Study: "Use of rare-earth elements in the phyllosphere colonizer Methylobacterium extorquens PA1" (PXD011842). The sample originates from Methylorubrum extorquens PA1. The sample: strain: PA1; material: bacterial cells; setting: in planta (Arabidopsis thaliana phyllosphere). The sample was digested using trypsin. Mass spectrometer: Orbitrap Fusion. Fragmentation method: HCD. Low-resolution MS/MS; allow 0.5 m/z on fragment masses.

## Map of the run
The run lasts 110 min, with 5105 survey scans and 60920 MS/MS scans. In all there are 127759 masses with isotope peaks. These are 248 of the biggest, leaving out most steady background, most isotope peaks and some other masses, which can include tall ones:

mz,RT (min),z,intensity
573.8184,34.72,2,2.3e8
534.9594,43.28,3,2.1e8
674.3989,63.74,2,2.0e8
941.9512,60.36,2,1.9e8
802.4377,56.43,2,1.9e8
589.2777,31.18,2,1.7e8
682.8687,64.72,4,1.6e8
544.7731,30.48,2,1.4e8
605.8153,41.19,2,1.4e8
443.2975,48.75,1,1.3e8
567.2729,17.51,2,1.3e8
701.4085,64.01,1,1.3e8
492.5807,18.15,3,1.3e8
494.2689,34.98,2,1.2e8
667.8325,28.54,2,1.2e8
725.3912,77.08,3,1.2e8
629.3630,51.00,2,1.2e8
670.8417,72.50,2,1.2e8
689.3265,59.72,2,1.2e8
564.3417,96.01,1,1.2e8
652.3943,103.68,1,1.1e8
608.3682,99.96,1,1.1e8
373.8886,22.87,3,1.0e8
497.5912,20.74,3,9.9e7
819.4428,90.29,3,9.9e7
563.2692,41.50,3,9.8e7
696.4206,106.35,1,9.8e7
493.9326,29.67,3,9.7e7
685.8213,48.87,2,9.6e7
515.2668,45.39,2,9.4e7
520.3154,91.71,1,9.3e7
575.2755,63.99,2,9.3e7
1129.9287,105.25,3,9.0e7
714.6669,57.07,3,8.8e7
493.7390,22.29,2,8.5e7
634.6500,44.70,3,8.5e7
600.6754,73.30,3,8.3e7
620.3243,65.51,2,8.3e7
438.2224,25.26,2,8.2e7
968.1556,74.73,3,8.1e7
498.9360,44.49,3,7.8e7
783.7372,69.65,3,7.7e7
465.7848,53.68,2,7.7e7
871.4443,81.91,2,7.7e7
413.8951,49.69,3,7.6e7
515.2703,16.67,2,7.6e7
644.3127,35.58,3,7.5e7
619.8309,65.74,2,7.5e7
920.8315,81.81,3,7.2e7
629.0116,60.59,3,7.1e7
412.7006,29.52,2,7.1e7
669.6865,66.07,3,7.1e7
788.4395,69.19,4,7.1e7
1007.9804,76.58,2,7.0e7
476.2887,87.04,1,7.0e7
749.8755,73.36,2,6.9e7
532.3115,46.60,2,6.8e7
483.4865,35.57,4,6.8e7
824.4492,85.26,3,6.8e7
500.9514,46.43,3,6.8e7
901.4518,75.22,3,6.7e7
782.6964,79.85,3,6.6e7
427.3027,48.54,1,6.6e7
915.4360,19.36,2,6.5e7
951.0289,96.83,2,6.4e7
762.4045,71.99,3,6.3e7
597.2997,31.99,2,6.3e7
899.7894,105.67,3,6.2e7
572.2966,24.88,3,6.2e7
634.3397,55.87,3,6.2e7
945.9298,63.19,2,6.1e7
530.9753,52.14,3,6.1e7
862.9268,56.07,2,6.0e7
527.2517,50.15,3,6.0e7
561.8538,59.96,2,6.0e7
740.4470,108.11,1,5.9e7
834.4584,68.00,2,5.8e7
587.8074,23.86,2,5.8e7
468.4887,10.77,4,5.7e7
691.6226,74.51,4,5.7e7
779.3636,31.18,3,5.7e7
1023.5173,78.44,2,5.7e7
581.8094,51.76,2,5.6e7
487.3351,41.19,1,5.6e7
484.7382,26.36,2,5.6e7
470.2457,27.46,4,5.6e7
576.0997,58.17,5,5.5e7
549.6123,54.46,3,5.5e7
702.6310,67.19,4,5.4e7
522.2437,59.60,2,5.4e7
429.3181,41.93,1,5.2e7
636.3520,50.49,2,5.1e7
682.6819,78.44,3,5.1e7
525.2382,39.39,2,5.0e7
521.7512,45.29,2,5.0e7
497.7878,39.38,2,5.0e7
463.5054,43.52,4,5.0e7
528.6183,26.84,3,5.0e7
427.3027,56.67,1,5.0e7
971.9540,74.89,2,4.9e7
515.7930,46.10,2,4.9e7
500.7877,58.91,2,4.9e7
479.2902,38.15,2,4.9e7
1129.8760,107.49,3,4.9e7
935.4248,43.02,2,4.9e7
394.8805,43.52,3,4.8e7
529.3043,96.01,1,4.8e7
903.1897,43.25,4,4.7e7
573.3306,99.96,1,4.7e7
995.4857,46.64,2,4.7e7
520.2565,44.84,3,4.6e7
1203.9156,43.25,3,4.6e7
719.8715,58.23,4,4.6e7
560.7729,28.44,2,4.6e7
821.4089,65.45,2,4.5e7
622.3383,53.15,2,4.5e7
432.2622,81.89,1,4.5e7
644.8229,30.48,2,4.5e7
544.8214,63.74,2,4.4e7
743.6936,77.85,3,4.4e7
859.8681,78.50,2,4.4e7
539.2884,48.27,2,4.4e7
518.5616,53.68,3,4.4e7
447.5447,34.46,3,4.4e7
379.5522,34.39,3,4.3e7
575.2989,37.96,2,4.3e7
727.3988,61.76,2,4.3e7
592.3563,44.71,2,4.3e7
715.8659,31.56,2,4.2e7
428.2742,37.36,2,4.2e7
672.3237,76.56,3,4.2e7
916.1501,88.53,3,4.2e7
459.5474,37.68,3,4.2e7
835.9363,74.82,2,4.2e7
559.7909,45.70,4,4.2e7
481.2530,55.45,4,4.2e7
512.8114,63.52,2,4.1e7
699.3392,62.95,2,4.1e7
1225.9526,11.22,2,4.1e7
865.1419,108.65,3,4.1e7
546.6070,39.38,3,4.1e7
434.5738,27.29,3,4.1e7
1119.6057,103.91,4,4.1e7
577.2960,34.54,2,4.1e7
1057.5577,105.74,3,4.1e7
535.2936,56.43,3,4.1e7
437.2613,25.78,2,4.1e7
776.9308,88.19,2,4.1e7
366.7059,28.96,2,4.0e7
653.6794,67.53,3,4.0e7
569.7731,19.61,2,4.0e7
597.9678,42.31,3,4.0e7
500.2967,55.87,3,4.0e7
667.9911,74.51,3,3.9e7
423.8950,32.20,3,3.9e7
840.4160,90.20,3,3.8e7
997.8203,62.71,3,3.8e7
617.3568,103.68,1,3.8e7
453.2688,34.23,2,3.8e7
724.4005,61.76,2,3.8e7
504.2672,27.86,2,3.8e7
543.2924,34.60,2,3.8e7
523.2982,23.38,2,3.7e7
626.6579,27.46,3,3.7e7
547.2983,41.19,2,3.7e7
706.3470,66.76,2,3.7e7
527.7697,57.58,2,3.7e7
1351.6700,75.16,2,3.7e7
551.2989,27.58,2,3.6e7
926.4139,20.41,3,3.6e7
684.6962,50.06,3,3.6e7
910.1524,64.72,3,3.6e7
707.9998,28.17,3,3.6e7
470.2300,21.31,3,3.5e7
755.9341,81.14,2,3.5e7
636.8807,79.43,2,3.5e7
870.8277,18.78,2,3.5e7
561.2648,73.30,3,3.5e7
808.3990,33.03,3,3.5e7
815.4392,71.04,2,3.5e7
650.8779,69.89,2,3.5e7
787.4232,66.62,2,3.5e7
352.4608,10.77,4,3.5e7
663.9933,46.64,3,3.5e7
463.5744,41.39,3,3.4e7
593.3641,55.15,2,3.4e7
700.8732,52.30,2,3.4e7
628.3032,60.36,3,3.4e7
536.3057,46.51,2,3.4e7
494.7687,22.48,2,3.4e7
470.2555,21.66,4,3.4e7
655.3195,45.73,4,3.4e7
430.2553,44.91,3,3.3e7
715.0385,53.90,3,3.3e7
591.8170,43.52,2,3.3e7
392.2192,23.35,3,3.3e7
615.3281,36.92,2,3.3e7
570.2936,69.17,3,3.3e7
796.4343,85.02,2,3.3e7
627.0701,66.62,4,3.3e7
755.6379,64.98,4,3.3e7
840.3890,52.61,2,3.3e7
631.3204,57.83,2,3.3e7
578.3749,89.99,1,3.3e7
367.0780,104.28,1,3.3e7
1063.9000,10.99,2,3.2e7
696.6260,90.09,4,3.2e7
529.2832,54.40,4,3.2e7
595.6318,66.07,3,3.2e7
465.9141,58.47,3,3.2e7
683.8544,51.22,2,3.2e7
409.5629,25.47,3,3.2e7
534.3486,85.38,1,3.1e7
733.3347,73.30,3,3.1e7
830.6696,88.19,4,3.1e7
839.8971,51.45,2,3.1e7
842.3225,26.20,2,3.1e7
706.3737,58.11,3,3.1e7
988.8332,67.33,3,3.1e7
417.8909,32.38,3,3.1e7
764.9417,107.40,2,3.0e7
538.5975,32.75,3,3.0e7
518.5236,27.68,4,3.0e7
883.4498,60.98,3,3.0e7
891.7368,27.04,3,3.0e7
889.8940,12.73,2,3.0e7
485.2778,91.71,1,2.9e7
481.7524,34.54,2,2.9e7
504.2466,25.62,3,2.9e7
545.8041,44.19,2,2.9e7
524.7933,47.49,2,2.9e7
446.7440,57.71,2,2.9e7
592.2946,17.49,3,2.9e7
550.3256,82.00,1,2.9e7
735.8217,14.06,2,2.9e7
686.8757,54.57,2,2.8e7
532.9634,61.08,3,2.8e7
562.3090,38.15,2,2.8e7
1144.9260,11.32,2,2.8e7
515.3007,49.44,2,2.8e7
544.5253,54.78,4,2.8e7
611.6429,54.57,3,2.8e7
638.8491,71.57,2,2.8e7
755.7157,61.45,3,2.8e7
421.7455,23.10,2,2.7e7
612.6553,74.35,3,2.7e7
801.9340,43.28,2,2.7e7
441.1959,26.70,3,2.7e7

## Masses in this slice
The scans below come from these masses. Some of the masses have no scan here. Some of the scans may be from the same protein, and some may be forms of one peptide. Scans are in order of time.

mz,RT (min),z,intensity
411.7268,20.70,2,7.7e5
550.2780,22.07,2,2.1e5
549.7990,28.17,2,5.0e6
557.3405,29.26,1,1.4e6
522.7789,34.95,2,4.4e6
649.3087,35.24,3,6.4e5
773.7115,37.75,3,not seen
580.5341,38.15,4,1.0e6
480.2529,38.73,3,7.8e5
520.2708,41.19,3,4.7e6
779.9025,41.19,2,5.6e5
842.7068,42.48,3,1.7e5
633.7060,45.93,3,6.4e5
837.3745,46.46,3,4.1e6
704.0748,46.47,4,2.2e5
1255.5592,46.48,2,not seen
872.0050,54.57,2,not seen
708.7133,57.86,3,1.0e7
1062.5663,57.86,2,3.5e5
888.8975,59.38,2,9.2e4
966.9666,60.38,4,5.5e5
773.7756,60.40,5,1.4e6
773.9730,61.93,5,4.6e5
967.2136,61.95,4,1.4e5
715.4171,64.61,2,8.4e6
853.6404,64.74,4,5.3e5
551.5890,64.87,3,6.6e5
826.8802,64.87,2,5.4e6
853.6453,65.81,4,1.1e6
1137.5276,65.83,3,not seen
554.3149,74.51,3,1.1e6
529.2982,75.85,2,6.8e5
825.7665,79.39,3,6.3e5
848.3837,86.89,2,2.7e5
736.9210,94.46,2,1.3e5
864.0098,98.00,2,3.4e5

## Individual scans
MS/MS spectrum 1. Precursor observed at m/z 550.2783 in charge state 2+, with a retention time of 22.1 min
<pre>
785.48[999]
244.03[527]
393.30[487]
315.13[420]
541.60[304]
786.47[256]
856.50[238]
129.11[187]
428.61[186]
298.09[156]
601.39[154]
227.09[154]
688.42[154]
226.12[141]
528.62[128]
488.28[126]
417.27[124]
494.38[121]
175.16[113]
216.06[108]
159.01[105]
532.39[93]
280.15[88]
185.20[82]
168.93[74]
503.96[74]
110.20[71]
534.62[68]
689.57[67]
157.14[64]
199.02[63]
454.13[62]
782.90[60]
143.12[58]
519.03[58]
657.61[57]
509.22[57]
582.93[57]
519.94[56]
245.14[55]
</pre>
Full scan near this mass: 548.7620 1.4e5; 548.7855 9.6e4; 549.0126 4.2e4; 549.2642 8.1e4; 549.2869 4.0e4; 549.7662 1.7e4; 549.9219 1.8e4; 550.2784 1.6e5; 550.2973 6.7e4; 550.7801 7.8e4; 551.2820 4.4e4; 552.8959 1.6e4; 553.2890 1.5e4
Marked peaks: y8 = 785.48 | b2 = 244.03 | y8(2+) = 393.30 | b3 = 315.13 | parent-H2O(2+) = 541.60 | y8 13C = 786.47 | y9 = 856.50 | b3-NH3 = 298.09 | y6 = 601.39 | b2-NH3 = 227.09 | y7 = 688.42 | b2-H2O = 226.12 | y5 = 488.28 | y4 = 417.27 | y1 = 175.16 | a2 = 216.06 | y7 13C = 689.57 | y1-H2O = 157.14
ID: NEAPSLAANGR (0.99)

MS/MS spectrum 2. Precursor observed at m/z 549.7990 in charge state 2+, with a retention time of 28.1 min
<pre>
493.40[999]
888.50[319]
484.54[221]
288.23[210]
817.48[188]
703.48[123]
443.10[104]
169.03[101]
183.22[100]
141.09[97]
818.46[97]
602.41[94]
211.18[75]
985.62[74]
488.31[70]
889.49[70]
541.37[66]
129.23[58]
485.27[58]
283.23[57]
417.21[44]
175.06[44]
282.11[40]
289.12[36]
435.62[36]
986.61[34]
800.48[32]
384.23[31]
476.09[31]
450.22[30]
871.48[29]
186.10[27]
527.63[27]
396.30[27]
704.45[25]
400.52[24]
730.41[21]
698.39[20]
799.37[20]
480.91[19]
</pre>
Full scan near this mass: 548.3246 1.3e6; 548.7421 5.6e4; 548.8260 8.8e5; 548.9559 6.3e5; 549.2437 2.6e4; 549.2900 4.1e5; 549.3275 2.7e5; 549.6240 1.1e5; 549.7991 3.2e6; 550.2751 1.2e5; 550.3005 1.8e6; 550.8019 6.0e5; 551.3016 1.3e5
Marked peaks: y9(2+) = 493.40 | y8 = 888.50 | y9-H2O(2+) = 484.54 | y2 = 288.23 | y7 = 817.48 | y6 = 703.48 | a2 = 183.22 | y7 13C = 818.46 | y5 = 602.41 | b2 = 211.18 | y9 = 985.62 | y4 = 488.31 | y8 13C = 889.49 | y3 = 417.21 | y1 = 175.06 | b3 = 282.11 | y9 13C = 986.61 | y7-NH3 = 800.48 | y8-NH3 = 871.48 | b4 = 396.30 | y6 13C = 704.45 | y7-H2O = 799.37
ID: LPANTNAELR (0.99)

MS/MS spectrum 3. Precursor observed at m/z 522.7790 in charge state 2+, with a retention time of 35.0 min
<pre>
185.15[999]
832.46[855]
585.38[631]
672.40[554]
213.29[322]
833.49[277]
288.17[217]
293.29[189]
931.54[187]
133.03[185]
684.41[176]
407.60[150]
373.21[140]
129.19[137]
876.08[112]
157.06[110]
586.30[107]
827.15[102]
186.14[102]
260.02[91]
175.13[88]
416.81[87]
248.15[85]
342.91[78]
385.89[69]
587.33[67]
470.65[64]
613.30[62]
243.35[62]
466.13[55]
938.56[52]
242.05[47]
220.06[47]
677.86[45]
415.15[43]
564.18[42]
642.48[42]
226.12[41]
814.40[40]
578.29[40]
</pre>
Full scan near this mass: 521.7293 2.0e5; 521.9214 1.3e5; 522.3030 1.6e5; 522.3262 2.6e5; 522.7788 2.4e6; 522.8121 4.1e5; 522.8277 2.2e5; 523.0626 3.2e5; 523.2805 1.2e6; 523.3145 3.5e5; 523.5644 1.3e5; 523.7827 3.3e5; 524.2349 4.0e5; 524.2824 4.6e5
Marked peaks: a2 = 185.15 | y7 = 832.46 | y5 = 585.38 | y6 = 672.40 | b2 = 213.29 | y7 13C = 833.49 | y2 = 288.17 | y5(2+) = 293.29 | y8 = 931.54 | b3 = 373.21 | y1-H2O = 157.06 | y5 13C = 586.30 | y1 = 175.13 | y7(2+) = 416.81 | y7-H2O = 814.40
ID: IVC[+57.0215]SPAELR (0.99)

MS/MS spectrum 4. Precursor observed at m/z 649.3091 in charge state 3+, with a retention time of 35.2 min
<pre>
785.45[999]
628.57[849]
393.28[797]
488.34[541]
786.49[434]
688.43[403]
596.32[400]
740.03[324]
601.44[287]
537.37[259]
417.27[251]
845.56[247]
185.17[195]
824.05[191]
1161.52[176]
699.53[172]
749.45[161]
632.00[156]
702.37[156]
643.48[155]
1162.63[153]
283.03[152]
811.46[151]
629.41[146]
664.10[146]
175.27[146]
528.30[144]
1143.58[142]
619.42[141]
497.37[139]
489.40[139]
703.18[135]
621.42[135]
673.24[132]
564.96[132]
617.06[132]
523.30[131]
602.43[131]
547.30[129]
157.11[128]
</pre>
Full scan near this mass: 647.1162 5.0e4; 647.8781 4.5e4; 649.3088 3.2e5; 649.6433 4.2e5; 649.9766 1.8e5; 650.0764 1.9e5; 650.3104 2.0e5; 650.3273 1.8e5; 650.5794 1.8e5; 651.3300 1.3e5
Compared with scan 1, the neutral mass is about 846.36 Da heavier. The peaks in common include scan 1's y1, y4, y5, y6, y7, y8 and y8(2+). Shifted by that mass: scan 1's b3 to 1161.52 (b10 here).
Marked peaks: y8 = 785.45 | y12(2+) = 628.57 | y8(2+) = 393.28 | y5 = 488.34 | y8 13C = 786.49 | y7 = 688.43 | y6 = 601.44 | y4 = 417.27 | b10 = 1161.52 | parent-H2O(3+) = 643.48 | b10 13C = 1162.63 | y1 = 175.27 | y12-H2O(2+) = 619.42 | y5 13C = 489.40 | b12(2+) or b6-H2O = 673.24 | y6 13C = 602.43 | y1-H2O = 157.11
ID: EGNENFRNEAPSLAANGR (0.90)

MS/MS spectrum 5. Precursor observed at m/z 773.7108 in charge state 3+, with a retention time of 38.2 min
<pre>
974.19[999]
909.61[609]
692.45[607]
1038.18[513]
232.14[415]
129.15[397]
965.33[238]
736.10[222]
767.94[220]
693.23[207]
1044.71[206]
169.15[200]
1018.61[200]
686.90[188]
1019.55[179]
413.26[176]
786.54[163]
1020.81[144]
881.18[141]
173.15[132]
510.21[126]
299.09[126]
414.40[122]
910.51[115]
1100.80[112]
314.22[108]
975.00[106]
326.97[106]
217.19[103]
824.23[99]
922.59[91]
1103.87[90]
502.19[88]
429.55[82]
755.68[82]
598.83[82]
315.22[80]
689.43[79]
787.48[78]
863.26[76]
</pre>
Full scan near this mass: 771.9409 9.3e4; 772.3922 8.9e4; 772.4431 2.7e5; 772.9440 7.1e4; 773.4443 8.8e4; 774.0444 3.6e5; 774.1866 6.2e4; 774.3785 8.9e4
Marked peaks: y18(2+) = 974.19 | y17(2+) = 909.61 | y19(3+) = 692.45 | y19(2+) = 1038.18 | y2 = 232.14 | b19(2+) = 1044.71 | y8 = 786.54 | y16(2+) = 881.18 | y11 = 1100.80 | a2 = 217.19 | y15(2+) = 824.23 | y20(2+) = 1103.87 | b4 = 502.19 | y9(2+) = 429.55 | y7 = 689.43 | y8 13C = 787.48
ID: LMKEGNENFRNEAPSLAAN[+0.9840]GR (0.98)

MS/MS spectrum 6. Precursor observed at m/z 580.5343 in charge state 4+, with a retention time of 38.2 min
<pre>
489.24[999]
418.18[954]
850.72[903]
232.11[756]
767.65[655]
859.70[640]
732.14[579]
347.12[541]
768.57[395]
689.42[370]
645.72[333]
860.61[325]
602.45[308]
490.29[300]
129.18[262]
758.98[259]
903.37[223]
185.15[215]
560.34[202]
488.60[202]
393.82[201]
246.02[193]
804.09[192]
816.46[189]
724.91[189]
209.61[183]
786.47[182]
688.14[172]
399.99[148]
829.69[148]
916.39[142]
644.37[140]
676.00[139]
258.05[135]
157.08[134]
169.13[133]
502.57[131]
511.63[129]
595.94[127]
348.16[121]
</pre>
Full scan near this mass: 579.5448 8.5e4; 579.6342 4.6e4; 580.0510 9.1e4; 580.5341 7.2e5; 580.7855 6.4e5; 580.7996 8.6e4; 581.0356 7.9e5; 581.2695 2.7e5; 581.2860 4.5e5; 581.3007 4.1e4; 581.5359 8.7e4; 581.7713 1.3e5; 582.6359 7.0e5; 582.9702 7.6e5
Same neutral mass as scan 5, at another charge and at about the same time. Recurring here: that scan's y2, y7 and y8.
Marked peaks: y5 = 489.24 | y4 = 418.18 | y2 = 232.11 | b13(2+) = 767.65 | b15(2+) = 859.70 | b12(2+) = 732.14 | y3 = 347.12 | y7 = 689.42 | y6 = 602.45 | y5 13C = 490.29 | y8(2+) = 393.82 | y4(2+) = 209.61 | y8 = 786.47 | b8 = 916.39 | y1-H2O = 157.08
ID: LMKEGNENFRNEAPSLAAN[+0.9840]GR (0.98)

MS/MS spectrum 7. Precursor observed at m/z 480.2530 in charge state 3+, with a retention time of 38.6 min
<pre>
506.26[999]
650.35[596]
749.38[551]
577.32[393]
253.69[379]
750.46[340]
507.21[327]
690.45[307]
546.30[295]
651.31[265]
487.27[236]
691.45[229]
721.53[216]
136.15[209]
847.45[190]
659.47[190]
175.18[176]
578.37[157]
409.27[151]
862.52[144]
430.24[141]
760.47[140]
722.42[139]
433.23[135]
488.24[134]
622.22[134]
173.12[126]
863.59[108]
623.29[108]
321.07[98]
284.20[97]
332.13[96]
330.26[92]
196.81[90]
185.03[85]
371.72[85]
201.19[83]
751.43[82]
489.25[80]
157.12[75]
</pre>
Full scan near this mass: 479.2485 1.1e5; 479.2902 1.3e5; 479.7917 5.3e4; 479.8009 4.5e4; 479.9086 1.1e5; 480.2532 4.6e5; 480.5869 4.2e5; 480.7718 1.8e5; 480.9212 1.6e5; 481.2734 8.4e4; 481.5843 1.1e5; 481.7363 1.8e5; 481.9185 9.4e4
Marked peaks: y4 = 506.26 | b6 = 650.35 | b7 = 749.38 | y5 = 577.32 | y4(2+) = 253.69 | b7 13C = 750.46 | y4 13C = 507.21 | y6 = 690.45 | b6 13C = 651.31 | b5 = 487.27 | immonium Y = 136.15 | y1 = 175.18 | y5 13C = 578.37 | y3 = 409.27 | b8 = 862.52 | b4 = 430.24 | y1-H2O = 157.12
ID: RASDGYVLAPAYR (0.99)

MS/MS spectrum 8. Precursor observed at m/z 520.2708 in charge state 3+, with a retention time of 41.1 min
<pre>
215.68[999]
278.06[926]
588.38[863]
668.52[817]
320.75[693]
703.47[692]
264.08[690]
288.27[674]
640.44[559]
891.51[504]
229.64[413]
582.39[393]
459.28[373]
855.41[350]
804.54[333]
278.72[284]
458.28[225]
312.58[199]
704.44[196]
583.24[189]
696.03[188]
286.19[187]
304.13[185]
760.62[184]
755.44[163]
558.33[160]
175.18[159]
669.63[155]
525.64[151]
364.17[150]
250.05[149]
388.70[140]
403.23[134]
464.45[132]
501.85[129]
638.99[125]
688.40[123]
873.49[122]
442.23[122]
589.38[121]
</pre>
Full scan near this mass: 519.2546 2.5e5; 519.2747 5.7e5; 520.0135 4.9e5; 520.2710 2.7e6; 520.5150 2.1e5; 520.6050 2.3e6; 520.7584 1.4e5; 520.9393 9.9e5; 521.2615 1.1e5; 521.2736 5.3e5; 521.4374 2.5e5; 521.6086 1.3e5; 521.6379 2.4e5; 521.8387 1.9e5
Marked peaks: y5 = 588.38 | b6 = 668.52 | y6 = 703.47 | y2 = 288.27 | y8 = 891.51 | b4(2+) = 229.64 | y7 = 804.54 | b4 = 458.28 | y6 13C = 704.44 | b2-H2O = 286.19 | b2 = 304.13 | b7 = 755.44 | y1 = 175.18 | b6 13C = 669.63 | y8-H2O = 873.49 | y5 13C = 589.38
ID: FRGPPISTDGQDLR (0.99)

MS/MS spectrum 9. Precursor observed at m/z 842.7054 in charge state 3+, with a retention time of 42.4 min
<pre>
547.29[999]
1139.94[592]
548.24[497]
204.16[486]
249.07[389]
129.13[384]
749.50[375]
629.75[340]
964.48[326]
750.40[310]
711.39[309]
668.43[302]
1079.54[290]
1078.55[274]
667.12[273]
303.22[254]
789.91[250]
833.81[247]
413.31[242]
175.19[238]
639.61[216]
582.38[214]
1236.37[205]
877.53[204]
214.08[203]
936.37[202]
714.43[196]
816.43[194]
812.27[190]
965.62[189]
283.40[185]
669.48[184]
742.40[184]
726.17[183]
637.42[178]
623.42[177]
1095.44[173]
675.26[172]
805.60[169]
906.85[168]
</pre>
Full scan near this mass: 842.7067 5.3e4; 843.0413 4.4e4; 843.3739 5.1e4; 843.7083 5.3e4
Marked peaks: y5 = 547.29 | y22(2+) = 1139.94 | y2 = 204.16 | b2 = 249.07 | y1-H2O = 129.13 | y7 = 749.50 | y9 = 964.48 | y13(2+) = 668.43 | y10 = 1078.55 | y3 = 303.22 | y8 = 877.53 | b7 = 714.43 | b16-H2O(2+) = 816.43 | y9 13C = 965.62 | b13(2+) = 675.26 | y17(2+) = 906.85
ID: TM[+15.9949]AAGEHPYGC[+57.0215]TGVNSQSDPFVGK (0.90)

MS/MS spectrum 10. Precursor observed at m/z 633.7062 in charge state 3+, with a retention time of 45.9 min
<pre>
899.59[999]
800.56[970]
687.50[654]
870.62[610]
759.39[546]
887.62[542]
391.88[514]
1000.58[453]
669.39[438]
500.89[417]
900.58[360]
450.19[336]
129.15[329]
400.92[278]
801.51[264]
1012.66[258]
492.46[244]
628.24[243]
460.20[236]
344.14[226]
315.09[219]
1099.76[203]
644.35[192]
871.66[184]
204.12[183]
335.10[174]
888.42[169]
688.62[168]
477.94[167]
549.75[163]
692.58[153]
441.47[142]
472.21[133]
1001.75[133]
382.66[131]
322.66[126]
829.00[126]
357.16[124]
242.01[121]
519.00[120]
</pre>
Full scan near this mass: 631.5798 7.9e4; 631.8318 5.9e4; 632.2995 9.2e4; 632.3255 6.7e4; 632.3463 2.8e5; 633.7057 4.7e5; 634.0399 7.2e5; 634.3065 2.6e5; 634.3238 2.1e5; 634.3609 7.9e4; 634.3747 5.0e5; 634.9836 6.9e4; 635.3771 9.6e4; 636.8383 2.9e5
Marked peaks: b8 = 899.59 | b7 = 800.56 | b6 = 687.50 | y7 = 759.39 | y8 = 887.62 | y9 = 1000.58 | b6-H2O = 669.39 | y9(2+) = 500.89 | b8 13C = 900.58 | b8(2+) = 450.19 | a1 or y1-H2O = 129.15 | b7(2+) = 400.92 | b7 13C = 801.51 | b9 = 1012.66 | y4 = 460.20 | b6(2+) = 344.14 | y10 = 1099.76 | y6 = 644.35 | y2 = 204.12 | b6 13C = 688.62 | b8-H2O(2+) = 441.47 | b4 = 472.21 | y9 13C = 1001.75 | y6(2+) = 322.66
ID: RLTTQSLVIQDALKQGK (0.99)

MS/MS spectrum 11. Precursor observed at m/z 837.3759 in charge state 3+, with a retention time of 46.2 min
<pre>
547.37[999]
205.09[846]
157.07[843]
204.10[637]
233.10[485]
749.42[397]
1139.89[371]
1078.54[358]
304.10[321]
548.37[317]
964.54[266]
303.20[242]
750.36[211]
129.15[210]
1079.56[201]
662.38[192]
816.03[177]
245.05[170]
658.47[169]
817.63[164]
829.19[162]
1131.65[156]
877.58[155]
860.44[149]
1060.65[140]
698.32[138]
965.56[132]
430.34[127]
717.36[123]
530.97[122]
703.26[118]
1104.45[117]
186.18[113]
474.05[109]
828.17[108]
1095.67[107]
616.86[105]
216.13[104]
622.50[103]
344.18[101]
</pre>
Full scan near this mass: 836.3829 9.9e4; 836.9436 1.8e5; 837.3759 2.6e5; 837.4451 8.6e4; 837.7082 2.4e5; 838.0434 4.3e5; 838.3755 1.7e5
Against scan 9, this peptide measures about 15.99 Da lighter. Shared peaks include scan 9's y2, y3, y5, y7, y8, y9, y10 and y22(2+). Shifted by that mass: that scan's b2 to 233.10, b7 to 698.32.
Marked peaks: y5 = 547.37 | a2 = 205.09 | y2 = 204.10 | b2 = 233.10 | y7 = 749.42 | y22(2+) = 1139.89 | y10 = 1078.54 | b3 = 304.10 | y5 13C = 548.37 | y9 = 964.54 | y3 = 303.20 | y7 13C = 750.36 | y1-H2O = 129.15 | y10 13C = 1079.56 | y6 = 662.38 | b13-H2O(2+) = 658.47 | b16(2+) = 817.63 | y8 = 877.58 | y8-NH3 = 860.44 | b7 = 698.32 | y9 13C = 965.56 | b21(2+) or y21(2+) = 1104.45 | y2-H2O = 186.18 | b21-H2O(2+) or y21-NH3(2+) = 1095.67
ID: TMAAGEHPYGC[+57.0215]TGVNSQSDPFVGK (0.90)

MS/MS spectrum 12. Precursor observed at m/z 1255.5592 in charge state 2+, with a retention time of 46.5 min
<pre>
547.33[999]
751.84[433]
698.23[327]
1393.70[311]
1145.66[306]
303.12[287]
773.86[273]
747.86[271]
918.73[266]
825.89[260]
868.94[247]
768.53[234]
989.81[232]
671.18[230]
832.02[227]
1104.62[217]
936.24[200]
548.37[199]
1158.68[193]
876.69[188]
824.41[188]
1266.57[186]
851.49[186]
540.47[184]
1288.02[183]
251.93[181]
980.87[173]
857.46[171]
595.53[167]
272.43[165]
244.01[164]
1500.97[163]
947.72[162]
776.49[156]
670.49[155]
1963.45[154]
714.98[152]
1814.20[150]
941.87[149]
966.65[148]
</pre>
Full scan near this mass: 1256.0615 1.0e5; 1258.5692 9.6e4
Same neutral mass as scan 11, in a different charge state and at about the same time. Recurring here: scan 11's b7, y3 and y5.
Marked peaks: y5 = 547.33 | b7 = 698.23 | y3 = 303.12 | b15(2+) = 773.86 | y5 13C = 548.37 | y18-H2O(2+) = 966.65
ID: TMAAGEHPYGC[+57.0215]TGVNSQSDPFVGK (0.90)

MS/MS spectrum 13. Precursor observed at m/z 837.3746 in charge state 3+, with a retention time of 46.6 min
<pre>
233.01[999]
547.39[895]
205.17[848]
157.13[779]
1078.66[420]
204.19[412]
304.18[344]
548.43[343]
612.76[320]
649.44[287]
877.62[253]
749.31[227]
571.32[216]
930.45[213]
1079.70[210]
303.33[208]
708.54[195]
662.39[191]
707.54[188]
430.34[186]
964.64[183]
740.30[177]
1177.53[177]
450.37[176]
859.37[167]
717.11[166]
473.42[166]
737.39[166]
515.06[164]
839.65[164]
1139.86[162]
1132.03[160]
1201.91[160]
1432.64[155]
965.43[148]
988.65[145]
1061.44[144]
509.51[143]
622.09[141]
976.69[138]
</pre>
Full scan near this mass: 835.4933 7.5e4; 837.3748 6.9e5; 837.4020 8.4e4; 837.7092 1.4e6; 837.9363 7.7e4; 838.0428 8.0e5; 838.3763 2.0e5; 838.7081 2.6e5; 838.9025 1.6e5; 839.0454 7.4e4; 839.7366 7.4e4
Same precursor as scan 11 and at about the same time. Shared peaks include scan 11's y3, y5, y6, y7, y8, y9, y10 and y22(2+).
Marked peaks: b2 = 233.01 | y5 = 547.39 | a2 = 205.17 | y10 = 1078.66 | y2 = 204.19 | b3 = 304.18 | y5 13C = 548.43 | y8 = 877.62 | y7 = 749.31 | a9 = 930.45 | y10 13C = 1079.70 | y3 = 303.33 | y6 = 662.39 | y9 = 964.64 | y11 = 1177.53 | y4 = 450.37 | y8-H2O = 859.37 | b14(2+) = 717.11 | y22(2+) = 1139.86 | b14 = 1432.64 | y10-NH3 = 1061.44
ID: TMAAGEHPYGC[+57.0215]TGVNSQSDPFVGK (0.99)

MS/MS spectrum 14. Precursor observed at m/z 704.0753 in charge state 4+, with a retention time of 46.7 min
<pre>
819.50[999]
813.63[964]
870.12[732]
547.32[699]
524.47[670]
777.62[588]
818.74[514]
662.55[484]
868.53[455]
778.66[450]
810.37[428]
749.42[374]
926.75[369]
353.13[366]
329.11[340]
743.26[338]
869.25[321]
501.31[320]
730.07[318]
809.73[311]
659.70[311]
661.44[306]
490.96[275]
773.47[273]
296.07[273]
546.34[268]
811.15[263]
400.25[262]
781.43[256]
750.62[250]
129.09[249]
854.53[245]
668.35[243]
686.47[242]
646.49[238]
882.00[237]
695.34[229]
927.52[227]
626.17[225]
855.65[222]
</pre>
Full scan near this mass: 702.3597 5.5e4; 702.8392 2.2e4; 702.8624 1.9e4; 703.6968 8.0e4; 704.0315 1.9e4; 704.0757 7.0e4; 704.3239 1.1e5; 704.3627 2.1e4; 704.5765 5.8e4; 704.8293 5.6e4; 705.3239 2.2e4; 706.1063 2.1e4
Relative to scan 11, this peptide measures about 303.17 Da heavier. Shared peaks include that scan's y5, y6 and y7.
Marked peaks: y5 = 547.32 | b15(2+) = 818.74 | y6 = 662.55 | b16(2+) = 868.53 | y7 = 749.42 | b9(2+) = 501.31 | b15(3+) = 546.34 | b14-H2O(2+) = 781.43 | y1-H2O = 129.09 | y13(2+) = 668.35 | b18(3+) = 646.49
ID: FRTMAAGEHPYGC[+57.0215]TGVNSQSDPFVGK (0.90)

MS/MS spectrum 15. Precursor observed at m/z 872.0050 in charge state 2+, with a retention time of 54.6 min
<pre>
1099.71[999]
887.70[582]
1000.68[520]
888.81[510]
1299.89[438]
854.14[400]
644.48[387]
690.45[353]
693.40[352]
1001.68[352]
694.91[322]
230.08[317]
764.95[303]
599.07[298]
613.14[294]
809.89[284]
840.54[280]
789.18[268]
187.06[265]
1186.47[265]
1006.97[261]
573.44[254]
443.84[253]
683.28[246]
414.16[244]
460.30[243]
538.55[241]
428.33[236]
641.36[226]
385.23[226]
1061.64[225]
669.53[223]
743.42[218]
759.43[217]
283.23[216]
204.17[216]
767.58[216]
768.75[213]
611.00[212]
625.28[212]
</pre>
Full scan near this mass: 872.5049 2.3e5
Compared with scan 10, this peptide measures about 156.10 Da lighter. Recurring here: scan 10's y2, y4, y7, y8, y9 and y10. Moved by the same mass: scan 10's b8 to 743.42 (b7 here).
Marked peaks: y10 = 1099.71 | y8 = 887.70 | y9 = 1000.68 | y12 = 1299.89 | y6 or b6 = 644.48 | y9 13C = 1001.68 | y14(2+) = 764.95 | y5 = 573.44 | y4 = 460.30 | b7 = 743.42 | y7 = 759.43 | y2 = 204.17
ID: LTTQSLVIQDALKQGK (0.99)

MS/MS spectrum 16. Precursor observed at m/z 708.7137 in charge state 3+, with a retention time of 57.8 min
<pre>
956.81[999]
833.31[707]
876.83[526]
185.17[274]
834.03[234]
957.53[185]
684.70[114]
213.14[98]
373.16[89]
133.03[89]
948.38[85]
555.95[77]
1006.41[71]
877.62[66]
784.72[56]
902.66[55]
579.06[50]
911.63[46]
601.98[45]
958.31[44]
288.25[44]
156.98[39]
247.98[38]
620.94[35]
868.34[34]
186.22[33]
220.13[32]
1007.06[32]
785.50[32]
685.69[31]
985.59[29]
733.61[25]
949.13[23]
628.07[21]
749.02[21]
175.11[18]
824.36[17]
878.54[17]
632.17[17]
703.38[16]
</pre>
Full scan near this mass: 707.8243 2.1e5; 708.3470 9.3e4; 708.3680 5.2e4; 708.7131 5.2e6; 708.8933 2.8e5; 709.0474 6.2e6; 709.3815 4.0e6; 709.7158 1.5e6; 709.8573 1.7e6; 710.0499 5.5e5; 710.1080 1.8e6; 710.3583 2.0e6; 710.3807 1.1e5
Relative to scan 2, the neutral mass is about 1025.54 Da heavier. Shared peaks include that scan's y1, y2, y6 and y9.
Marked peaks: y17(2+) = 956.81 | y15(2+) = 833.31 | y16(2+) = 876.83 | a2 = 185.17 | y12(2+) = 684.70 | b2 = 213.14 | b3 = 373.16 | y14(2+) = 784.72 | y2 = 288.25 | y9 = 985.59 | y13(2+) = 749.02 | y1 = 175.11 | y6 = 703.38
ID: IVC[+57.0215]SPAELRLPANTNAELR (0.99)

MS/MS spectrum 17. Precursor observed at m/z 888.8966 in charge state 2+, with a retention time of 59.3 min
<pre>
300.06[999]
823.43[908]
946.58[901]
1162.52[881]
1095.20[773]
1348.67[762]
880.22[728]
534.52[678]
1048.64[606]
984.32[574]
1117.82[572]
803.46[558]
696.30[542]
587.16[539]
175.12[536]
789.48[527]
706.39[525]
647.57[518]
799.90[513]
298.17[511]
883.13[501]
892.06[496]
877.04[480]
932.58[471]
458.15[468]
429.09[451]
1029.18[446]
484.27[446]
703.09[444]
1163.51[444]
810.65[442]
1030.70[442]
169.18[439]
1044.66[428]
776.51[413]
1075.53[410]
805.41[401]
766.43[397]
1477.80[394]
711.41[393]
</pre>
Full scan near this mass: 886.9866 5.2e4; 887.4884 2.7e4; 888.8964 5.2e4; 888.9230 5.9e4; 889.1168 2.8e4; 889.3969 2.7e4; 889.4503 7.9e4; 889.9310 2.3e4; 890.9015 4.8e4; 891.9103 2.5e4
Marked peaks: b3 = 300.06 | y15(2+) = 823.43 | y9 = 946.58 | y11 = 1162.52 | y12 = 1348.67 | parent-H2O(2+) = 880.22 | y1 = 175.12 | y6 = 647.57 | b4 = 429.09 | y11 13C = 1163.51 | y7 = 776.51 | y10 = 1075.53 | y13 = 1477.80
ID: MPAEWSEGLENASEAR (0.99)

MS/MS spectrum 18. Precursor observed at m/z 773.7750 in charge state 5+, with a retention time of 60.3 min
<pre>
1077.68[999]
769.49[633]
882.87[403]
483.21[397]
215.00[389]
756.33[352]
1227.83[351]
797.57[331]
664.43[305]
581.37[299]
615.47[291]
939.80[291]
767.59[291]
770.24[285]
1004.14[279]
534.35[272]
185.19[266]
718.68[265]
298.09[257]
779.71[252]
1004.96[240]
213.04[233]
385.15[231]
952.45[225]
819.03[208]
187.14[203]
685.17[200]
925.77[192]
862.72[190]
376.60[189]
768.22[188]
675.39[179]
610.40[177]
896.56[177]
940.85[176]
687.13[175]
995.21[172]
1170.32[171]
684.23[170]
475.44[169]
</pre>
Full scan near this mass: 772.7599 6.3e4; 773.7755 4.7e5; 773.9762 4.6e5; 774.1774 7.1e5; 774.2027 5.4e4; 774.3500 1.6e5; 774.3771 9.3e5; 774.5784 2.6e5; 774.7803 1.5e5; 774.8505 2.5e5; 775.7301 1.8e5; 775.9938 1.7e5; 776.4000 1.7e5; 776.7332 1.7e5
Marked peaks: y20(2+) = 1077.68 | b7 = 769.49 | y17(2+) = 882.87 | b9(2+) = 483.21 | y23(2+) = 1227.83 | y15(2+) = 797.57 | y12(2+) = 615.47 | y18(2+) = 939.80 | parent-H2O(5+) = 770.24 | y19(2+) = 1004.14 | a2 = 185.19 | y20(3+) = 718.68 | b2 = 213.04 | b7(2+) = 385.15 | y23(3+) = 819.03 | y24(3+) = 862.72 | y22(2+) = 1170.32
ID: VINKADQPVTLTMDGQFENGLVQHVDGDQGHSASEK (0.90)

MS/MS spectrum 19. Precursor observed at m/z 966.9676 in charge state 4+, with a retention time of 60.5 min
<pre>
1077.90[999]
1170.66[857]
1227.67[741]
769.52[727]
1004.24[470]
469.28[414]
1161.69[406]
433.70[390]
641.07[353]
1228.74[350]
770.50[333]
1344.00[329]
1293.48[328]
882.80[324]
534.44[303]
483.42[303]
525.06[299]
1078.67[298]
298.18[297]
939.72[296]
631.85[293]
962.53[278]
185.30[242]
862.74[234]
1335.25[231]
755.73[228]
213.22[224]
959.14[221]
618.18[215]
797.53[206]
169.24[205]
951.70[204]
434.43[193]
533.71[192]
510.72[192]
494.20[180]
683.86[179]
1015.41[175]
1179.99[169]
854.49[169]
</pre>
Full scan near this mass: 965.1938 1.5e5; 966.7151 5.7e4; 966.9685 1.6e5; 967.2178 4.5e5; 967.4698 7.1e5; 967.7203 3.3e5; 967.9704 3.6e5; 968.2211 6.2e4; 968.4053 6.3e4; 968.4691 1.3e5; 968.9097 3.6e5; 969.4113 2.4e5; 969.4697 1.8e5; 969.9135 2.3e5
Same neutral mass as scan 18, at another charge and at about the same time. The peaks in common include that scan's b9(2+), y15(2+), y17(2+), y18(2+), y19(2+), y20(2+), y23(2+) and y24(3+).
Marked peaks: y20(2+) = 1077.90 | y23(2+) = 1227.67 | b7 = 769.52 | y19(2+) = 1004.24 | b8(2+) = 433.70 | b12(2+) = 641.07 | b7 13C = 770.50 | y25(2+) = 1344.00 | y24(2+) = 1293.48 | y17(2+) = 882.80 | b9(2+) = 483.42 | y18(2+) = 939.72 | parent-H2O(4+) = 962.53 | a2 = 185.30 | y24(3+) = 862.74 | b2 = 213.22 | y15(2+) = 797.53 | b10(2+) = 533.71 | y13(2+) = 683.86 | y10 = 1015.41
ID: VINKADQPVTLTMDGQFENGLVQHVDGDQGHSASEK (0.90)

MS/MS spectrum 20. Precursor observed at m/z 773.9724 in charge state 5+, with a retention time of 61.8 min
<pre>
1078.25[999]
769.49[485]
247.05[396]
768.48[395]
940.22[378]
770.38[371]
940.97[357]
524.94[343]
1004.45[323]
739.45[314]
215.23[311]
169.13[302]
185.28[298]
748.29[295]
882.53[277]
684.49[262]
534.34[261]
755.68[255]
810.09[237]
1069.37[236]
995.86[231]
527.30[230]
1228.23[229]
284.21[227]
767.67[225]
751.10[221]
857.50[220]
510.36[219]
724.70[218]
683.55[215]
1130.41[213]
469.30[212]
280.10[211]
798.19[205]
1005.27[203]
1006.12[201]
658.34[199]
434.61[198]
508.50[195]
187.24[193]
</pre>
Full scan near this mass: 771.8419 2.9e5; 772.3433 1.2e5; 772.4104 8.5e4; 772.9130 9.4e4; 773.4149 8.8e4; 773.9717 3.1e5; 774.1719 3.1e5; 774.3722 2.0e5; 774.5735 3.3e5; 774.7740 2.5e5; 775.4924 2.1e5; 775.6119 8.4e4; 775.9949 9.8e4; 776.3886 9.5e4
Compared with scan 19, the neutral mass is about 0.98 Da heavier. Recurring here: scan 19's b7, y17(2+), y18(2+), y19(2+) and y20(2+).
Marked peaks: y20(2+) = 1078.25 | b7 = 769.49 | y18(2+) = 940.22 | y19(2+) = 1004.45 | a2 = 185.28 | y17(2+) = 882.53 | y23(2+) = 1228.23 | y11 = 1130.41 | y6 = 658.34 | y10(2+) or b5-H2O = 508.50
ID: VINKADQPVTLTMDGQFEN[+0.9840]GLVQHVDGDQGHSASEK (0.75); VINKADQPVTLTMDGQFENGLVQ[+0.9840]HVDGDQGHSASEK (0.05)
Localization is not certain.

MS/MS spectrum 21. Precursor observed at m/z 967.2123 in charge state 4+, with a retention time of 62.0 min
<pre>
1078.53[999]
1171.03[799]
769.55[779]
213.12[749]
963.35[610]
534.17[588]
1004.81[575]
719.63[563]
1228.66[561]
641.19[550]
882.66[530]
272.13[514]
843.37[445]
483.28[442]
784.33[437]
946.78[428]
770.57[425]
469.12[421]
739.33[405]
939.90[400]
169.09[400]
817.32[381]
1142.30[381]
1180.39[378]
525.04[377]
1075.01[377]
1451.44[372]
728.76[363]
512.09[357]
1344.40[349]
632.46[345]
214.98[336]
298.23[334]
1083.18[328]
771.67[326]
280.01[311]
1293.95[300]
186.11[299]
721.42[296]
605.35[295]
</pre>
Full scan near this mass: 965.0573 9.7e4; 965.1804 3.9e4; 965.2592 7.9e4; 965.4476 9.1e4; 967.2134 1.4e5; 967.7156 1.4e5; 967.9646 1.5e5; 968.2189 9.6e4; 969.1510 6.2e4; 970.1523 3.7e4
Relative to scan 19, this peptide measures about 0.98 Da heavier. Shared peaks include that scan's b2, b7, b9(2+), y17(2+), y18(2+), y24(2+) and y25(2+).
Marked peaks: b7 = 769.55 | b2 = 213.12 | y19(2+) = 1004.81 | b6 or b12(2+) = 641.19 | y17(2+) = 882.66 | y8 = 843.37 | b9(2+) = 483.28 | b7 13C = 770.57 | y18(2+) = 939.90 | y21(2+) = 1142.30 | y27(2+) = 1451.44 | y25(2+) = 1344.40 | y24(2+) = 1293.95
ID: VINKADQPVTLTMDGQFEN[+0.9840]GLVQHVDGDQGHSASEK (0.85)

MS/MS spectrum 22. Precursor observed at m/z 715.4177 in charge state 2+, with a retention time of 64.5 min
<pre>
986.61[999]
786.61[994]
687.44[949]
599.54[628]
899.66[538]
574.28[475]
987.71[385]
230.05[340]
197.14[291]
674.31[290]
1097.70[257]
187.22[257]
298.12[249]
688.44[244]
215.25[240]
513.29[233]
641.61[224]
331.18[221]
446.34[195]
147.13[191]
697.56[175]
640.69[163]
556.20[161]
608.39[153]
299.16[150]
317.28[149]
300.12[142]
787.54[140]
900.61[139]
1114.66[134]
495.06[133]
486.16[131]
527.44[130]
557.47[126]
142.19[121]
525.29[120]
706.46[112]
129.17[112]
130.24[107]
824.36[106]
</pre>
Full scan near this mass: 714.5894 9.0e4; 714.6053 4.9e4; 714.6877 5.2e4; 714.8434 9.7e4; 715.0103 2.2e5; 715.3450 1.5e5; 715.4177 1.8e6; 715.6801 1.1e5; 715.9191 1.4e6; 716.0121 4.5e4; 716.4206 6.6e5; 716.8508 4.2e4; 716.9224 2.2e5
Compared with scan 15, the neutral mass is about 313.17 Da lighter. Moved by the same mass: scan 15's y4 to 147.13 (y1 here), y7 to 446.34 (y4 here), y8 to 574.28 (y5 here), y9 to 687.44 (y6 here), y10 to 786.61 (y7 here).
Marked peaks: y9 = 986.61 | y7 = 786.61 | y6 = 687.44 | y11-H2O(2+) = 599.54 | y8 = 899.66 | y5 = 574.28 | y9 13C = 987.71 | b2-H2O = 197.14 | y10-NH3 = 1097.70 | a2 = 187.22 | b3-H2O = 298.12 | y6 13C = 688.44 | b2 = 215.25 | b5-H2O = 513.29 | y3 = 331.18 | y4 = 446.34 | y1 = 147.13 | y11(2+) = 608.39 | y7 13C = 787.54 | y8 13C = 900.61 | y10 = 1114.66 | parent-H2O(2+) = 706.46 | y1-H2O = 129.17
ID: LTTQSLVIQDALK (0.99)

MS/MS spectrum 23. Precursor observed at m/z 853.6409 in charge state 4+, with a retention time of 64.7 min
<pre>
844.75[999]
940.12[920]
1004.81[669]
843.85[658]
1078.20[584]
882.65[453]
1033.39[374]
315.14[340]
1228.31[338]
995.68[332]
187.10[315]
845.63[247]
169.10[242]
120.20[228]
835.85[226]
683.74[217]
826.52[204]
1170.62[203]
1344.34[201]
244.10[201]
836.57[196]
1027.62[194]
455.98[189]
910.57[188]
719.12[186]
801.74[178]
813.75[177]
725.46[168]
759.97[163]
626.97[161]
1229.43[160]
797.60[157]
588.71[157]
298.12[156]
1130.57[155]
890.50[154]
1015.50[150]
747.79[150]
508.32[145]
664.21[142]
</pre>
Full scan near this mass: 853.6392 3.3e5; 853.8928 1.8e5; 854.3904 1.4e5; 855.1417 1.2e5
Compared with scan 21, the neutral mass is about 454.29 Da lighter. Recurring here: that scan's y17(2+), y18(2+), y19(2+) and y25(2+). Shifted by that mass: scan 21's b7 to 315.14 (b3 here).
Marked peaks: b16-H2O(2+) = 844.75 | y18(2+) = 940.12 | y19(2+) = 1004.81 | y20(2+) = 1078.20 | y17(2+) = 882.65 | y29(3+) = 1033.39 | b3 = 315.14 | y23(2+) = 1228.31 | y19-H2O(2+) = 995.68 | b2 = 187.10 | b2-H2O = 169.10 | immonium F = 120.20 | y13(2+) = 683.74 | b8 = 826.52 | y22(2+) = 1170.62 | y25(2+) = 1344.34 | y20(3+) = 719.12 | b7 = 725.46 | y15(2+) = 797.60 | y17(3+) = 588.71 | b3-NH3 = 298.12 | y11 = 1130.57 | y10 = 1015.50 | y14(2+) = 747.79 | y10(2+) = 508.32
ID: ADQPVTLTMDGQFEN[+0.9840]GLVQHVDGDQGHSASEK (0.95)

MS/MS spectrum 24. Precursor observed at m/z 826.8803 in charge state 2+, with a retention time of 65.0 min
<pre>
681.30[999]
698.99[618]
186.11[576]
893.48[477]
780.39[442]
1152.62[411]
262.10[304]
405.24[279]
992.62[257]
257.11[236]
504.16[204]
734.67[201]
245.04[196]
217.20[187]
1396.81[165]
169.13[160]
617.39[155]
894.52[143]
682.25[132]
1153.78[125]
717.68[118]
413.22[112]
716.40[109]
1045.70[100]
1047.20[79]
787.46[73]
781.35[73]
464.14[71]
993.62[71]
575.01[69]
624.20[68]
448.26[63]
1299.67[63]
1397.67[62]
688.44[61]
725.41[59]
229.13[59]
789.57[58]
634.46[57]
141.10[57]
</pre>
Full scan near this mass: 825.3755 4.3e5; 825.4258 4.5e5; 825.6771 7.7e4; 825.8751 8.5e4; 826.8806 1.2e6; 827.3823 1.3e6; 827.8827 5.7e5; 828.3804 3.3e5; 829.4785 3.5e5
Marked peaks: y6 = 681.30 | y12(2+) = 698.99 | b2 = 186.11 | y8 = 893.48 | y7 = 780.39 | y10 = 1152.62 | y2 = 262.10 | y9 = 992.62 | b3 = 257.11 | y13(2+) = 734.67 | y2-NH3 = 245.04 | y12 = 1396.81 | b2-NH3 = 169.13 | y8 13C = 894.52 | y6 13C = 682.25 | y10 13C = 1153.78 | y7 13C = 781.35 | y4 = 464.14 | y9 13C = 993.62 | y5 = 624.20 | y11 = 1299.67 | y12 13C = 1397.67 | y13-H2O(2+) = 725.41 | a3 = 229.13 | y14-H2O(2+) = 789.57
ID: GQAPFC[+57.0215]VLVGC[+57.0215]SDSR (0.99)

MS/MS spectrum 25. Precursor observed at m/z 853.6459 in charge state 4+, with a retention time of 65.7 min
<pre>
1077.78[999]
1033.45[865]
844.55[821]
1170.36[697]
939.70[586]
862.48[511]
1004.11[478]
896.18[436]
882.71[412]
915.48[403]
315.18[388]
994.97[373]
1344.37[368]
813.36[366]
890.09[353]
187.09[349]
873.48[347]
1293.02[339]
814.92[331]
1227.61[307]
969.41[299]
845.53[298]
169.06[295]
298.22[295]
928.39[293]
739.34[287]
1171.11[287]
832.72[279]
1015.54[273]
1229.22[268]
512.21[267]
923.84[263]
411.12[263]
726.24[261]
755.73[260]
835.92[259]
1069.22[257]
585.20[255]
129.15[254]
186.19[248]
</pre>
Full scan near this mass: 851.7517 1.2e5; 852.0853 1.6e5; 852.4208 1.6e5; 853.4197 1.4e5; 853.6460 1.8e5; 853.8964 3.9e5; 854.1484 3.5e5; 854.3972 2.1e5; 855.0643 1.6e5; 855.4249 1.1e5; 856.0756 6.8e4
Marked peaks: y20(2+) = 1077.78 | y22(2+) = 1170.36 | y18(2+) = 939.70 | y24(3+) = 862.48 | y19(2+) = 1004.11 | y25(3+) = 896.18 | y17(2+) = 882.71 | b3 = 315.18 | b2 = 187.09 | y24(2+) = 1293.02 | b2-H2O = 169.06 | b3-NH3 = 298.22 | y10 = 1015.54 | y1-H2O = 129.15
ID: ADQPVTLTMDGQFENGLVQHVDGDQGHSASEK selected as M+1 (0.90)

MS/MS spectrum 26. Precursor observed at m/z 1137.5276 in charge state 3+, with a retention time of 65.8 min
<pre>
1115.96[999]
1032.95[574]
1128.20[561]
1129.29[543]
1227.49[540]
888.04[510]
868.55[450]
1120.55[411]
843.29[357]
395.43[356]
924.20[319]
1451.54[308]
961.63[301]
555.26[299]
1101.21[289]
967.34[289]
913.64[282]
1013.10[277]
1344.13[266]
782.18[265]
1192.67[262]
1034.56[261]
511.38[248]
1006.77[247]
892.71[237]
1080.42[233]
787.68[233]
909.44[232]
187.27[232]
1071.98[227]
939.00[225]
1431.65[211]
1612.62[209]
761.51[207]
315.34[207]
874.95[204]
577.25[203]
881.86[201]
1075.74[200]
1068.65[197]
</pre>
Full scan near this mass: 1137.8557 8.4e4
Marked peaks: y29(3+) = 1032.95 | y23(2+) or b23(2+) = 1227.49 | y8 = 843.29 | y27(3+) = 967.34 | b5 = 511.38 | b17(2+) = 909.44 | y30(2+) = 1612.62 | y21(3+) = 761.51 | y30(3+) = 1075.74 | y20-H2O(2+) = 1068.65
ID: ADQPVTLTMDGQFENGLVQHVDGDQGHSASEK (0.60)

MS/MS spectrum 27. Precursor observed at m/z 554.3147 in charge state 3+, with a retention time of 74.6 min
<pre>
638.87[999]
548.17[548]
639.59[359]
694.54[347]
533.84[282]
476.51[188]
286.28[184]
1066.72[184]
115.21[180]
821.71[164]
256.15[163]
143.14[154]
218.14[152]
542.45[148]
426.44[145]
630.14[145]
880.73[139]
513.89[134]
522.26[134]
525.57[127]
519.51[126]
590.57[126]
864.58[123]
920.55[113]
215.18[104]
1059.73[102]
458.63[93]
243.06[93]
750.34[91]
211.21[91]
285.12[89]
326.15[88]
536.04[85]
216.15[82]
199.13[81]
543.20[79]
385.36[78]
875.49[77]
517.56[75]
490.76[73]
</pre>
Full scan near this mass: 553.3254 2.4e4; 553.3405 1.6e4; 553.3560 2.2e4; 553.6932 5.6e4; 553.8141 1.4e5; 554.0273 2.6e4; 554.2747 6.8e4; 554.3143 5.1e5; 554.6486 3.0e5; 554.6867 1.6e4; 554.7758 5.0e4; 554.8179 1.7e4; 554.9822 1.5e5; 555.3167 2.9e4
Marked peaks: y12(2+) = 638.87 | parent-H2O(3+) = 548.17 | y13-H2O(2+) = 694.54 | y10(2+) = 533.84 | y9(2+) = 476.51 | y10 = 1066.72 | a2 = 115.21 | b3 = 256.15 | b2 = 143.14 | y2 = 218.14 | y12(3+) = 426.44 | y8 = 880.73 | y11(2+) = 590.57
ID: AALEPLDAHLVEALAK (0.99)

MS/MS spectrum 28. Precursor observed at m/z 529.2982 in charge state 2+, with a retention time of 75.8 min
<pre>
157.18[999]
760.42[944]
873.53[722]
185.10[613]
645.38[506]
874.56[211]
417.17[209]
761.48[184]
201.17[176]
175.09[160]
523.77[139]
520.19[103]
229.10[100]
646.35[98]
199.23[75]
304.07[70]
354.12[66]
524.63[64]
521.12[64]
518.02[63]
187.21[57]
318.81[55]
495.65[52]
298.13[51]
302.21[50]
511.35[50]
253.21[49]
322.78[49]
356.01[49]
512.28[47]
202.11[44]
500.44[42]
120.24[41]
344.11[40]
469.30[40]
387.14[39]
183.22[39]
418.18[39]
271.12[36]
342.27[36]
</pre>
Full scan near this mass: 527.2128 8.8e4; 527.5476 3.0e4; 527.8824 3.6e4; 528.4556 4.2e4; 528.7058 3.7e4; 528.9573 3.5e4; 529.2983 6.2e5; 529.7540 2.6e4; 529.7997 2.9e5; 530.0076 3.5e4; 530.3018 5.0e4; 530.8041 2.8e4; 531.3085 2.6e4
Marked peaks: a2 = 157.18 | y6 = 760.42 | y7 = 873.53 | b2 = 185.10 | y5 = 645.38 | y7 13C = 874.56 | y3 = 417.17 | y6 13C = 761.48 | y1 = 175.09 | parent-H2O(2+) = 520.19 | y5 13C = 646.35 | y2 = 304.07 | b3 = 298.13 | y3 13C = 418.18
ID: ALIDDILER (0.99)

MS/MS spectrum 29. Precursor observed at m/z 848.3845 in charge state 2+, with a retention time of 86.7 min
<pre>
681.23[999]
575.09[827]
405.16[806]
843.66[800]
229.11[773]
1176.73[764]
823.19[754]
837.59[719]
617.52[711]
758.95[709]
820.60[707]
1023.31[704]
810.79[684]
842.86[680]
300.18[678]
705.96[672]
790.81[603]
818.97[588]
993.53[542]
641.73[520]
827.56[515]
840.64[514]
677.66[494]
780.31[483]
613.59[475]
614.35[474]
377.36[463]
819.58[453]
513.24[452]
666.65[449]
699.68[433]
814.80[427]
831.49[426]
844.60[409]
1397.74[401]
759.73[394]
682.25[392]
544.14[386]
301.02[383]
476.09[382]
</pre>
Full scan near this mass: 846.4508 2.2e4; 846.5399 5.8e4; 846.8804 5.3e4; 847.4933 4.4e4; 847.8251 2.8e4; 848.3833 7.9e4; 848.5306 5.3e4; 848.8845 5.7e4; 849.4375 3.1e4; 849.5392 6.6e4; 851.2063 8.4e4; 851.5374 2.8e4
Marked peaks: no ion series assigned
ID: unassigned

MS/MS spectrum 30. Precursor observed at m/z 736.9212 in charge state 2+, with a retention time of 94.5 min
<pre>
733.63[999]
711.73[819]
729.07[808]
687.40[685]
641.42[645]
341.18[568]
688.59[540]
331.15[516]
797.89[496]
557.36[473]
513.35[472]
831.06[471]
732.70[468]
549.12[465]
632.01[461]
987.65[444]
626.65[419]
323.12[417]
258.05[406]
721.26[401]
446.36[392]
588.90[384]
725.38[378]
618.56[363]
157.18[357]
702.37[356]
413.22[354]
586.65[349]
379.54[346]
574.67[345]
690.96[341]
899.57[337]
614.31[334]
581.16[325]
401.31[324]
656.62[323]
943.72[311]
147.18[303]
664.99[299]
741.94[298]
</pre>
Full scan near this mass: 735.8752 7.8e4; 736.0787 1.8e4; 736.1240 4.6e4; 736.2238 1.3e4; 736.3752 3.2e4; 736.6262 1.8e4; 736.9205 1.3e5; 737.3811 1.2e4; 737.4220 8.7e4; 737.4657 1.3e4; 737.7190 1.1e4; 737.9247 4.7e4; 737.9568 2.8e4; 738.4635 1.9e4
Relative to scan 22, the neutral mass is about 43.01 Da heavier. Shared peaks include scan 22's y1, y4, y6 and y8. Shifted by that mass: scan 22's b2 to 258.05.
Marked peaks: y6 = 687.40 | b3-H2O = 341.18 | y3 or a3 = 331.15 | b2 = 258.05 | y4 = 446.36 | b1 = 157.18 | y8 = 899.57 | y1 = 147.18
ID: [+43.0058]-LTTQSLVIQDALK (0.85)

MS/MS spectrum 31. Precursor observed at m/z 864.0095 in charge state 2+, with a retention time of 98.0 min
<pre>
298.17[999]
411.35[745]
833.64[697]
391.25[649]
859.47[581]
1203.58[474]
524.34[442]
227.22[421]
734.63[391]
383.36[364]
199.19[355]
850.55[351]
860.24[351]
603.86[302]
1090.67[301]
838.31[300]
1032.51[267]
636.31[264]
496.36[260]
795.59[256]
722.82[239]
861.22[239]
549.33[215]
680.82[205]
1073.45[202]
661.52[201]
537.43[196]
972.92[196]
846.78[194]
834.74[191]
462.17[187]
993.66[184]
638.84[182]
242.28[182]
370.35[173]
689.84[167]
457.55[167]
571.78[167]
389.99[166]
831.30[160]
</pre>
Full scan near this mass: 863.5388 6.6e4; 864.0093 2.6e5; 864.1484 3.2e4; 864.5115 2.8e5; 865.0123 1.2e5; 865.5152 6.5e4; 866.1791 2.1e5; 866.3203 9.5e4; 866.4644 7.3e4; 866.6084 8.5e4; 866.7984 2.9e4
Marked peaks: b3 = 298.17 | b4 = 411.35 | y8 = 833.64 | y3 = 391.25 | y11 = 1203.58 | b5 = 524.34 | b2 = 227.22 | y7 = 734.63 | a4 = 383.36 | a2 = 199.19 | y10 = 1090.67 | a5 = 496.36 | y5 = 549.33 | y8 13C = 834.74 | y4 = 462.17 | b9 = 993.66
ID: LIALILQEVGQSAPFK (0.99)

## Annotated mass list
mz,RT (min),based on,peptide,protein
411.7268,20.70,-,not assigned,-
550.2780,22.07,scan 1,NEAPSLAANGR,Carbonic anhydrase (A0A1S1NY64)
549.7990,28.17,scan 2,LPANTNAELR,EfeO-type cupredoxin-like domain-containing protein (A0A2N9AMM4)
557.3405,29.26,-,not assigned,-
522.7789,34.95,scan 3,IVC[+57.0215]SPAELR,EfeO-type cupredoxin-like domain-containing protein (A0A2N9AMM4)
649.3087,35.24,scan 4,EGNENFRNEAPSLAANGR,Carbonic anhydrase (A0A1S1NY64)
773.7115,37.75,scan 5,LMKEGNENFRNEAPSLAAN[+0.9840]GR,Carbonic anhydrase (A0A1S1NY64)
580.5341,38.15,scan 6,LMKEGNENFRNEAPSLAAN[+0.9840]GR,Carbonic anhydrase (A0A1S1NY64)
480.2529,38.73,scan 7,RASDGYVLAPAYR,Uncharacterized protein (A0A1S1P5M9)
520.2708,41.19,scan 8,FRGPPISTDGQDLR,Uncharacterized protein (A0A1S1P5M9)
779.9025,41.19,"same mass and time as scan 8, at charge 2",FRGPPISTDGQDLR,Uncharacterized protein (A0A1S1P5M9)
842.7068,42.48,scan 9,TM[+15.9949]AAGEHPYGC[+57.0215]TGVNSQSDPFVGK,EfeO-type cupredoxin-like domain-containing protein (A0A2N9AMM4)
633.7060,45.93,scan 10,RLTTQSLVIQDALKQGK,Carbonic anhydrase (A0A1S1NY64)
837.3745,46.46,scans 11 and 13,TMAAGEHPYGC[+57.0215]TGVNSQSDPFVGK,EfeO-type cupredoxin-like domain-containing protein (A0A2N9AMM4)
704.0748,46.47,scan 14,FRTMAAGEHPYGC[+57.0215]TGVNSQSDPFVGK,EfeO-type cupredoxin-like domain-containing protein (A0A2N9AMM4)
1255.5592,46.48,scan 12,TMAAGEHPYGC[+57.0215]TGVNSQSDPFVGK,EfeO-type cupredoxin-like domain-containing protein (A0A2N9AMM4)
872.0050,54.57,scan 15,LTTQSLVIQDALKQGK,Carbonic anhydrase (A0A1S1NY64)
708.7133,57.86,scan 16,IVC[+57.0215]SPAELRLPANTNAELR,EfeO-type cupredoxin-like domain-containing protein (A0A2N9AMM4)
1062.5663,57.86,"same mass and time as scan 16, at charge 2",IVC[+57.0215]SPAELRLPANTNAELR,EfeO-type cupredoxin-like domain-containing protein (A0A2N9AMM4)
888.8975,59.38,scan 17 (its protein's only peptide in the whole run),MPAEWSEGLENASEAR,Deoxyguanosinetriphosphate triphosphohydrolase-like protein (A0AAX3WD67) (rests on one peptide)
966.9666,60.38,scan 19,VINKADQPVTLTMDGQFENGLVQHVDGDQGHSASEK,EfeO-type cupredoxin-like domain-containing protein (A0A2N9AMM4)
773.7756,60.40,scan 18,VINKADQPVTLTMDGQFENGLVQHVDGDQGHSASEK,EfeO-type cupredoxin-like domain-containing protein (A0A2N9AMM4)
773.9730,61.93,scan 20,VINKADQPVTLTMDGQFEN[+0.9840]GLVQHVDGDQGHSASEK (site uncertain),EfeO-type cupredoxin-like domain-containing protein (A0A2N9AMM4)
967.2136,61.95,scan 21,VINKADQPVTLTMDGQFEN[+0.9840]GLVQHVDGDQGHSASEK,EfeO-type cupredoxin-like domain-containing protein (A0A2N9AMM4)
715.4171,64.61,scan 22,LTTQSLVIQDALK,Carbonic anhydrase (A0A1S1NY64)
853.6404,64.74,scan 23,ADQPVTLTMDGQFEN[+0.9840]GLVQHVDGDQGHSASEK,EfeO-type cupredoxin-like domain-containing protein (A0A2N9AMM4)
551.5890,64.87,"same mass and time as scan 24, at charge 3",GQAPFC[+57.0215]VLVGC[+57.0215]SDSR,Carbonic anhydrase (A0A1S1NY64)
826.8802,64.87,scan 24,GQAPFC[+57.0215]VLVGC[+57.0215]SDSR,Carbonic anhydrase (A0A1S1NY64)
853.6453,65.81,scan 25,ADQPVTLTMDGQFENGLVQHVDGDQGHSASEK selected as M+1,EfeO-type cupredoxin-like domain-containing protein (A0A2N9AMM4)
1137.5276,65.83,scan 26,ADQPVTLTMDGQFENGLVQHVDGDQGHSASEK (uncertain),"EfeO-type cupredoxin-like domain-containing protein (A0A2N9AMM4), if the peptide is right"
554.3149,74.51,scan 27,AALEPLDAHLVEALAK,HEAT repeat domain-containing protein (A0AAX3WHN7)
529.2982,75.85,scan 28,ALIDDILER,HEAT repeat domain-containing protein (A0AAX3WHN7)
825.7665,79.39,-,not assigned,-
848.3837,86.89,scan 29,not assigned,-
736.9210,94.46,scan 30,[+43.0058]-LTTQSLVIQDALK,Carbonic anhydrase (A0A1S1NY64)
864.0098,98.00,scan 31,LIALILQEVGQSAPFK,HEAT repeat domain-containing protein (A0AAX3WHN7)

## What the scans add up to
- Scans 1, 4, 5, 6, 10, 15, 22, 24 and 30: 7 peptides of Carbonic anhydrase (BK022_17445, A0A1S1NY64, Methylorubrum extorquens). These scans cover residues 58-78, 87-101 and 209-225 of its 246 residues.
- Scans 2, 3, 9, 11, 12, 13, 14, 16, 18, 19, 20, 21, 23 and 25: 7 peptides of EfeO-type cupredoxin-like domain-containing protein (TK0001_1967, A0A2N9AMM4, Methylorubrum extorquens). These scans cover residues 50-104 and 118-143 of its 151 residues. Scan 26 may belong here too.
- Scans 7 and 8: 2 peptides of Uncharacterized protein (BK022_11930, A0A1S1P5M9, Methylorubrum extorquens). These scans cover residues 48-61 and 98-110 of its 115 residues.
- Scans 27, 28 and 31: 3 peptides of HEAT repeat domain-containing protein (KEC54_01305, A0AAX3WHN7, Methylorubrum extorquens). These scans cover residues 44-59, 205-220 and 450-458 of its 513 residues.